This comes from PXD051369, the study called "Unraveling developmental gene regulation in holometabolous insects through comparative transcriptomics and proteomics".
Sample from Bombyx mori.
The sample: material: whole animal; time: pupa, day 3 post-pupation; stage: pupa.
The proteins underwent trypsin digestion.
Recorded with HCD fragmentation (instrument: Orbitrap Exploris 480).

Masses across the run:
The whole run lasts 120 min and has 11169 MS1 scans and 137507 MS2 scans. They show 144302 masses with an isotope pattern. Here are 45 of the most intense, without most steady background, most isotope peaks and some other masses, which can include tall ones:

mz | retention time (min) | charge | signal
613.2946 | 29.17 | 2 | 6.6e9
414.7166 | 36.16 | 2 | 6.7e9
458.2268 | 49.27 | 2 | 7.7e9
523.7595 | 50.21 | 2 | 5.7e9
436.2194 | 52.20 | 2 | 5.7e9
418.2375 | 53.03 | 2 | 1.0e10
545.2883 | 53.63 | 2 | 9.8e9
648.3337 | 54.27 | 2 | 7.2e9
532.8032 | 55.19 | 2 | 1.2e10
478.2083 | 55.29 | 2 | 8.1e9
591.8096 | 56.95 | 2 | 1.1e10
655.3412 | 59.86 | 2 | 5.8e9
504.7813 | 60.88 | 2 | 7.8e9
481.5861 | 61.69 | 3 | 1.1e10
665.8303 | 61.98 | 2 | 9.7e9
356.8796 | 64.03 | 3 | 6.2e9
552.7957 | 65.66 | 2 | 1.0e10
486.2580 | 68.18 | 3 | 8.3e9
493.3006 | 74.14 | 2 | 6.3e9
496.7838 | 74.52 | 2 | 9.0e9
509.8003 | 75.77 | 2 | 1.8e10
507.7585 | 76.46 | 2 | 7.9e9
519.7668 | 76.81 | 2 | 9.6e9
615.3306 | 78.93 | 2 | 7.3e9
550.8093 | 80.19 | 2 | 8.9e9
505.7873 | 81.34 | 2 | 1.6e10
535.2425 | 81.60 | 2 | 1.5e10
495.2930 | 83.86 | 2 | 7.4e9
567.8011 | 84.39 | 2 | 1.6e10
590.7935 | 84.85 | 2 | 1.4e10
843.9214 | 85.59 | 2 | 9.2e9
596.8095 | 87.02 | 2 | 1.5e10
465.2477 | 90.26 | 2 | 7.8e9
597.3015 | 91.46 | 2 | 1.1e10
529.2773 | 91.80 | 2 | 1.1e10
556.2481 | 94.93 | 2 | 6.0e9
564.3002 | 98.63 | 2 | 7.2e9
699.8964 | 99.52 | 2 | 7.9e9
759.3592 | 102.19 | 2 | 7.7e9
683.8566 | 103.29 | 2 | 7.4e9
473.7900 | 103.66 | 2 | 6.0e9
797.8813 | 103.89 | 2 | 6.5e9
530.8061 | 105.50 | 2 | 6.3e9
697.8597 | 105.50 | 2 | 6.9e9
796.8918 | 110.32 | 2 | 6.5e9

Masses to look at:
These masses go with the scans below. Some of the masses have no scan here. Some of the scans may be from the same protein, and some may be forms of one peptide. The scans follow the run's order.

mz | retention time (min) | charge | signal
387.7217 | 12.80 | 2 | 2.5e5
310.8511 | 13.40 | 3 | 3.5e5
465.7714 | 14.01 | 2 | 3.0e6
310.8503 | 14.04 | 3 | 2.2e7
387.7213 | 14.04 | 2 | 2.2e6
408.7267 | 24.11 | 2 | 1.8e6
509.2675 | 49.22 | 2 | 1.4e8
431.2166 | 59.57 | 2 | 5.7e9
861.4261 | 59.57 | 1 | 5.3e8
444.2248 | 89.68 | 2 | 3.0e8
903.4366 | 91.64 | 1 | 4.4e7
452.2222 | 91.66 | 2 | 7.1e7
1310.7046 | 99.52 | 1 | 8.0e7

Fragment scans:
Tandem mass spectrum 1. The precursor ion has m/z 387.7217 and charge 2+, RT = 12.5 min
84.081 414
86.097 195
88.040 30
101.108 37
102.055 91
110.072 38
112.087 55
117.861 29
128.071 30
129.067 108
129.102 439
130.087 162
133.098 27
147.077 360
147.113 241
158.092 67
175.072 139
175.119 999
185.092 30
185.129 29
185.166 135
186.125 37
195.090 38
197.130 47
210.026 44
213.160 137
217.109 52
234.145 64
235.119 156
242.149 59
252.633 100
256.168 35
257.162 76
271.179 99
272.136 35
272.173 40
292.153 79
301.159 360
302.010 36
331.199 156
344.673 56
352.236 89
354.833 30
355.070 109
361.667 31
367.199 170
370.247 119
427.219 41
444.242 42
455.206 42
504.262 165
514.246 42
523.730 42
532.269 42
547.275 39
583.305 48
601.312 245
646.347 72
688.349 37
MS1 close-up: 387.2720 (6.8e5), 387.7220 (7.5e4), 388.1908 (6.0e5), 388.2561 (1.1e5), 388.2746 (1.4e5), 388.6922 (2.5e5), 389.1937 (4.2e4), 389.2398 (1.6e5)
Fragment annotation: y_1 +K 147.113, y_2 +S 234.145, y_3 +P 331.199, y_5 +TD 547.275, y_6 +V 646.347, b_4 444.242, y_1-H2O 129.102, y_1-NH3 130.087, b_4-NH3 427.219, a_1 101.108, immonium K-NH3 84.081, immonium D 88.040
Candidate sequences:
1. KVTDPSK (confidence 0.90)

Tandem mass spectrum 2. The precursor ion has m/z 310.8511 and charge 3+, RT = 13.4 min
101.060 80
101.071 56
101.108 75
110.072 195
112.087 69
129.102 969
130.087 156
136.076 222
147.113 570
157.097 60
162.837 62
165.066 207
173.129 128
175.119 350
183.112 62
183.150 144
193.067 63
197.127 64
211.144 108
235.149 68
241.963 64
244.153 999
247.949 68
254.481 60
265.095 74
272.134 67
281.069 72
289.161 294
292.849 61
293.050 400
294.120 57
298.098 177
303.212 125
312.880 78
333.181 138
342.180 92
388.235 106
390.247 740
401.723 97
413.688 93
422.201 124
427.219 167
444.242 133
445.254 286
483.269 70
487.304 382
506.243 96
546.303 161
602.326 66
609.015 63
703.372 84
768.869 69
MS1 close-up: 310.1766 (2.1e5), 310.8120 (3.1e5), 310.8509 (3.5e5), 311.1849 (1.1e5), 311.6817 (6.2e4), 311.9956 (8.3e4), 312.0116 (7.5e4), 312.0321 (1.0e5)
Compared with scan 1, the neutral mass is about 156.10 Da heavier. Shared peaks include scan 1's b_4. Moved by the same mass: scan 1's y_1 to 303.212 (y_2 here), y_2 to 390.247 (y_3 here), y_3 to 487.304 (y_4 here), y_5 to 703.372 (y_6 here).
Fragment annotation: y_1 +R 175.119, y_2 +K 303.212, y_3 +S 390.247, y_4 +P 487.304, y_4(2+) 244.153, y_5 +D 602.326, y_6 +T 703.372, y_7(2+) +V 401.723, b_4 444.242, y_4-H2O(2+) 235.149, b_2-NH3 211.144, b_4-NH3 427.219, a_1 101.108, immonium R-NH3 112.087
Candidate sequences:
1. KVTDPSKR (confidence 0.99)

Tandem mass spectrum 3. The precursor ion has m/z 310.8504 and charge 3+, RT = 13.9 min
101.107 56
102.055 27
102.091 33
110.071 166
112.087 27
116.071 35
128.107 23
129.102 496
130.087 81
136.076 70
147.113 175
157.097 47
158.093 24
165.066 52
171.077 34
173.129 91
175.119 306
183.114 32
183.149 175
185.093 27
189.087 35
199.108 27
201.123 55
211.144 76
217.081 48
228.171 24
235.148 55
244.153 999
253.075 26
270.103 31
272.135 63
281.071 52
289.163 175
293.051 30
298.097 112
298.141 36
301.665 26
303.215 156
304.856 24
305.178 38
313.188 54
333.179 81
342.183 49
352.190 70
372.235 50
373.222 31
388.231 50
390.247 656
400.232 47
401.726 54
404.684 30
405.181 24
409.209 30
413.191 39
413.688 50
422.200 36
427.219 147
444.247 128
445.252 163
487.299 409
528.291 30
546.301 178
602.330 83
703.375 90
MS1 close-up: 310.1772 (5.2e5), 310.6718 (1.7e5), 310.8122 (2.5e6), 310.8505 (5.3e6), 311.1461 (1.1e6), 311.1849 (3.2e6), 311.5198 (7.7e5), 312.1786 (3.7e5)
The same precursor as scan 2. Recurring here: scan 2's y_1, y_2, y_3, y_4, y_4(2+), y_5, y_6 and y_7(2+).
Fragment annotation: y_1 +R 175.119, y_2 +K 303.215, y_3 +S 390.247, y_4 +P 487.299, y_4(2+) 244.153, y_5 +D 602.330, y_5(2+) 301.665, y_6 +T 703.375, y_6(2+) 352.190, y_7(2+) +V 401.726, b_2 +KV 228.171, b_4 +TD 444.247, y_1-NH3 158.093, y_3-H2O 372.235, y_3-NH3 373.222, y_4-H2O(2+) 235.148, b_2-NH3 211.144, b_4-NH3 427.219, a_1 101.107, precursor-NH3(3+) 305.178, internal PS-CO 157.097, internal VT-CO 173.129, internal VT-H2O 183.114, internal PS 185.093, internal TD-CO 189.087, internal VT 201.123, internal TD 217.081, internal PSK 313.188, immonium R-NH3 112.087
Candidate sequences:
1. KVTDPSKR (confidence 0.99)

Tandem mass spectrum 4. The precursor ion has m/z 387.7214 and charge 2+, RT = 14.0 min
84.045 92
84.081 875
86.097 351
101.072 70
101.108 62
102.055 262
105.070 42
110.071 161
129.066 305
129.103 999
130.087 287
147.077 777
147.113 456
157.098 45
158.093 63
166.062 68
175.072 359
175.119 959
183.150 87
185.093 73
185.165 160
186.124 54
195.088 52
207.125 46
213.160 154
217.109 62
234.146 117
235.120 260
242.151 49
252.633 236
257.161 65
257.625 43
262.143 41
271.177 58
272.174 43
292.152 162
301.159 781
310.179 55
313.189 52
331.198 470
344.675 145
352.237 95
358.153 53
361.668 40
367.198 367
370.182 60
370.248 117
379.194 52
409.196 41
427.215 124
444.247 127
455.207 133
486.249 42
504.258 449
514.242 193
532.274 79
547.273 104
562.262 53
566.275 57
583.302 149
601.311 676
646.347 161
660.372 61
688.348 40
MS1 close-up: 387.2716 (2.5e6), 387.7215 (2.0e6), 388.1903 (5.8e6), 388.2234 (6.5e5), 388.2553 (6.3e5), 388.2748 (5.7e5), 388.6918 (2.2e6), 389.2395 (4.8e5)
The same precursor as scan 1, but 2 min later. Shared peaks include that scan's b_4, y_1, y_2, y_3, y_5 and y_6.
Fragment annotation: y_1 +K 147.113, y_2 +S 234.146, y_3 +P 331.198, y_5 +TD 547.273, y_6 +V 646.347, b_4 444.247, y_1-H2O 129.103, y_1-NH3 130.087, y_3-H2O 313.189, b_4-NH3 427.215, a_1 101.108, immonium K-NH3 84.081
Candidate sequences:
1. KVTDPSK (confidence 0.99)
Likely co-fragmented peptide: SSPHGYK (2+), giving b_2 175.072, y_2 310.179, y_3 367.198, y_4 504.258, y_5 601.311, y_6 688.348

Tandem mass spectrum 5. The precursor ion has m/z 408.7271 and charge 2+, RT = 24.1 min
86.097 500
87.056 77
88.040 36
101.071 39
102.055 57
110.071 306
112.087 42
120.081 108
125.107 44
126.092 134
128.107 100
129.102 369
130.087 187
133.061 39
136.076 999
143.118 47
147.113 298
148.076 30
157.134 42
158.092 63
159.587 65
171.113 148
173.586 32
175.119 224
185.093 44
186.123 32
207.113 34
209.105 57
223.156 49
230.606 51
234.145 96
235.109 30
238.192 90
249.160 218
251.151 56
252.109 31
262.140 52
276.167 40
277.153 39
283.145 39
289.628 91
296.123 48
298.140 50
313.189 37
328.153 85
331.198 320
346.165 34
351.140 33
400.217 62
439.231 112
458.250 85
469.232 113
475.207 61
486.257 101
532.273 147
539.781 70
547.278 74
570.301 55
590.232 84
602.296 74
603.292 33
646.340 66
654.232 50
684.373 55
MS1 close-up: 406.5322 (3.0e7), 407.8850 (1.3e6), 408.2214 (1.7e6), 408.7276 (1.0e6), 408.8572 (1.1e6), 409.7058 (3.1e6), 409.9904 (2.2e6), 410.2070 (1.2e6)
Relative to scan 1, the neutral mass is about 42.01 Da heavier. Shared peaks include scan 1's y_1, y_2, y_3, y_5 and y_6. Shifted by that mass: that scan's b_4 to 486.257.
Fragment annotation: y_1 +K 147.113, y_2 +S 234.145, y_3 +P 331.198, y_5 +TD 547.278, y_6 +V 646.340, b_1 +(+42.01)-K 171.113, b_4 +VTD 486.257, y_1-H2O 129.102, y_1-NH3 130.087, y_3-H2O 313.189, b_4-NH3 469.232, a_1 143.118, precursor-NH3(2+) 400.217, immonium D 88.040
Candidate sequences:
1. (+42.01)-KVTDPSK (confidence 0.90)

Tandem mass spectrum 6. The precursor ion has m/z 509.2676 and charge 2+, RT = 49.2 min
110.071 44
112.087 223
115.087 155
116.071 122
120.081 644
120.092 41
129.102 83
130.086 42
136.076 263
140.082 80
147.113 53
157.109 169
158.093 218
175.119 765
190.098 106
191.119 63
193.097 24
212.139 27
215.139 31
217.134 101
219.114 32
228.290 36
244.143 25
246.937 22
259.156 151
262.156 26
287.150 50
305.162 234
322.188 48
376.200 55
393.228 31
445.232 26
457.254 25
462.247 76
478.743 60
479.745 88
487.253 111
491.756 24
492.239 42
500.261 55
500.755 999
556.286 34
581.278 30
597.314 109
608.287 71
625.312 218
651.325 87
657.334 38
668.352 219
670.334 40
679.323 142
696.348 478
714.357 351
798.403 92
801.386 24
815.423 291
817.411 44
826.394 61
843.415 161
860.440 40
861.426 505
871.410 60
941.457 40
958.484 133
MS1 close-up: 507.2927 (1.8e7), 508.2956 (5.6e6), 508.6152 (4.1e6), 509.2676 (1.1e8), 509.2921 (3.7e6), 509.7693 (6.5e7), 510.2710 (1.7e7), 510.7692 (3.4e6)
Fragment annotation: y_1 +R 175.119, y_2 +F 322.188, y_3 +A 393.228, y_4 +Y 556.286, y_5 +T 657.334, y_6 +G 714.357, y_7 +F 861.426, b_4 462.247, b_5 +Y 625.312, b_6 +A 696.348, b_7 +F 843.415, y_1-H2O 157.109, y_1-NH3 158.093, y_2-NH3 305.162, y_3-NH3 376.200, b_2-NH3 287.150, b_5-NH3 608.287, b_6-NH3 679.323, b_7-NH3 826.394, a_5 597.314, a_6 668.352, a_7 815.423, precursor-H2O(2+) 500.261, precursor-NH3(2+) 500.755, internal AF-CO 191.119, internal AF 219.114, immonium R-NH3 112.087, immonium F 120.081, immonium Y 136.076
Candidate sequences:
1. RFGTYAFR (confidence 0.99)

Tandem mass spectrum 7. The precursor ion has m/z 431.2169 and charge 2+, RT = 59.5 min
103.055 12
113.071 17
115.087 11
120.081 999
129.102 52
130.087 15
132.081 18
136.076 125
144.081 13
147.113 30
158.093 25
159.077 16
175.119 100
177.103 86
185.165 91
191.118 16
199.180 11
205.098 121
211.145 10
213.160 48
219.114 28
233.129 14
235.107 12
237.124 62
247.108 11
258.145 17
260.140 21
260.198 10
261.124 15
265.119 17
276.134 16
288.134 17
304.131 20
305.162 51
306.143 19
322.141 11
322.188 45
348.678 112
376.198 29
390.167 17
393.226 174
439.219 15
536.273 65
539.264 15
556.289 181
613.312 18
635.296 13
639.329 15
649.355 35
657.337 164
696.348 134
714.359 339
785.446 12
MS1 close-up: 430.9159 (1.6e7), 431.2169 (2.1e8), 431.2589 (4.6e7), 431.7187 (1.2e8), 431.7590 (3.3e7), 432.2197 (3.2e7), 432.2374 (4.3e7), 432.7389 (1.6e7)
Relative to scan 6, this peptide measures about 156.10 Da lighter. The peaks in common include that scan's y_1, y_2, y_3, y_4, y_5 and y_6. Moved by the same mass: scan 6's b_4 to 306.143 (b_3 here).
Fragment annotation: y_1 +R 175.119, y_2 +F 322.188, y_3 +A 393.226, y_4 +Y 556.289, y_5 +T 657.337, y_6 +G 714.359, b_2 +FG 205.098, b_3 +T 306.143, y_1-NH3 158.093, y_2-NH3 305.162, y_3-NH3 376.198, y_4-NH3 539.264, y_5-H2O 639.329, y_6-H2O 696.348, y_6-H2O(2+) 348.678, b_3-H2O 288.134, a_2 177.103, internal GT 159.077, internal AF-CO 191.118, internal AF 219.114, internal YA 235.107, internal TY-CO 237.124, internal TY-H2O 247.108, internal TY 265.119, internal GTY-H2O 304.131, internal GTY 322.141, immonium F 120.081, immonium Y 136.076
Candidate sequences:
1. FGTYAFR (confidence 0.99)

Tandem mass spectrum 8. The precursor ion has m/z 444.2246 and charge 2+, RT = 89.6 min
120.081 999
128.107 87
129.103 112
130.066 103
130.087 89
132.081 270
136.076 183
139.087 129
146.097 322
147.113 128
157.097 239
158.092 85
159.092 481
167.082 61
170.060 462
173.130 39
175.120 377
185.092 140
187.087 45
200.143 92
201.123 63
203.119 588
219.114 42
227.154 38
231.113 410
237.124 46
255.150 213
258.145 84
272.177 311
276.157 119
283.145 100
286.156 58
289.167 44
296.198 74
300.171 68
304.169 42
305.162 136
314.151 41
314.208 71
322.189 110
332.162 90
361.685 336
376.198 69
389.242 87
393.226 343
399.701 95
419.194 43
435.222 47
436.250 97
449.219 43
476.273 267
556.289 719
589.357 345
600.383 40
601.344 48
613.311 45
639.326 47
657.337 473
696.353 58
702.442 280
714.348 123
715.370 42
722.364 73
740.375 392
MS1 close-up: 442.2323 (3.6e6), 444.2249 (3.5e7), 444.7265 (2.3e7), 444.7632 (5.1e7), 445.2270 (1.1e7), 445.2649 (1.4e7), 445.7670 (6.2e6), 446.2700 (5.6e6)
Relative to scan 7, the neutral mass is about 26.02 Da heavier. Shared peaks include that scan's y_1, y_2, y_3, y_4 and y_5. Shifted by that mass: that scan's b_2 to 231.113, b_3 to 332.162.
Fragment annotation: y_1 +R 175.120, y_2 +F 322.189, y_3 +A 393.226, y_4 +Y 556.289, y_5 +T 657.337, b_2 +(+26.02)-FG 231.113, b_3 +T 332.162, y_1-NH3 158.092, y_2-NH3 305.162, y_3-NH3 376.198, y_5-H2O 639.326, y_6-H2O 696.353, b_3-H2O 314.151, a_1 146.097, a_2 203.119, a_3 304.169, precursor-H2O(2+) 435.222, internal AF 219.114, immonium F 120.081, immonium Y 136.076
Candidate sequences:
1. (+26.02)-FGTYAFR (confidence 0.50)
2. another sequence or form (confidence 0.50)

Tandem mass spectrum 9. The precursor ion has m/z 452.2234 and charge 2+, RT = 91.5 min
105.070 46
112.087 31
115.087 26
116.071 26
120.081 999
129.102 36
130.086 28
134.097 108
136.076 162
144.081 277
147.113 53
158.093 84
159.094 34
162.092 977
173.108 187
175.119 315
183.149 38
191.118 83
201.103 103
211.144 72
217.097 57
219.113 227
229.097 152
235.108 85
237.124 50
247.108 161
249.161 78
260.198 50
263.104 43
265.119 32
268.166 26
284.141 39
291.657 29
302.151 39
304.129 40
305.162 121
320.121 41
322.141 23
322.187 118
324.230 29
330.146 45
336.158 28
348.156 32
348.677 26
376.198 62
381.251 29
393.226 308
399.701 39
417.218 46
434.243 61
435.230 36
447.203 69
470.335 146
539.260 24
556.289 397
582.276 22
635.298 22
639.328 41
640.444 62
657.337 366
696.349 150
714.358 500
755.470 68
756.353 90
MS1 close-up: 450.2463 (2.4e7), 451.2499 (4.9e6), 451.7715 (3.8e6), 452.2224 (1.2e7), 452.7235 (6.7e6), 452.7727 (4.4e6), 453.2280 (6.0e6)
Relative to scan 7, this peptide measures about 42.01 Da heavier. The peaks in common include that scan's y_1, y_2, y_3, y_4, y_5 and y_6. Moved by the same mass: scan 7's b_2 to 247.108, b_3 to 348.156.
Fragment annotation: y_1 +R 175.119, y_2 +F 322.187, y_3 +A 393.226, y_4 +Y 556.289, y_5 +T 657.337, y_6 +G 714.358, b_2 +(+42.01)-FG 247.108, b_3 +T 348.156, y_1-NH3 158.093, y_2-NH3 305.162, y_3-NH3 376.198, y_4-NH3 539.260, y_5-H2O 639.328, y_6-H2O 696.349, y_6-H2O(2+) 348.677, b_2-H2O 229.097, b_3-H2O 330.146, a_1 162.092, a_2 219.113, internal YA 235.108, internal TY-CO 237.124, internal TY 265.119, internal GTY-H2O 304.129, internal GTY 322.141, internal TYA 336.158, immonium R-NH3 112.087, immonium F 120.081, immonium Y 136.076
Candidate sequences:
1. (+42.01)-FGTYAFR (confidence 0.90)

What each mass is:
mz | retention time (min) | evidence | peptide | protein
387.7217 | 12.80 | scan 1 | KVTDPSK | EN03
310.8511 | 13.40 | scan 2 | KVTDPSKR | EN03
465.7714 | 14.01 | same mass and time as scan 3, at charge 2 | KVTDPSKR | EN03
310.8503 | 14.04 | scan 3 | KVTDPSKR | EN03
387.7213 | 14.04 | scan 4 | KVTDPSK | EN03
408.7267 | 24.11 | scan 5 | (+42.01)-KVTDPSK | EN03
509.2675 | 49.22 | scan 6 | RFGTYAFR | EN03
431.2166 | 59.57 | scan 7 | FGTYAFR | EN03
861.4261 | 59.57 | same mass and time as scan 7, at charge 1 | FGTYAFR | EN03
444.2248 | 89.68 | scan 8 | (+26.02)-FGTYAFR (uncertain) | EN03, if the peptide is right
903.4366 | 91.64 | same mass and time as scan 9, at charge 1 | (+42.01)-FGTYAFR | EN03
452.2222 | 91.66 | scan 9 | (+42.01)-FGTYAFR | EN03
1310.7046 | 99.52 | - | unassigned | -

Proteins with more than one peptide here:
- Scans 1, 2, 3, 4, 5, 6, 7 and 9: 4 peptides of Chitinase-like protein EN03 (EN03, Q9GV28). These scans cover residues 355-369 of its 433 residues. Scan 8 may belong here too.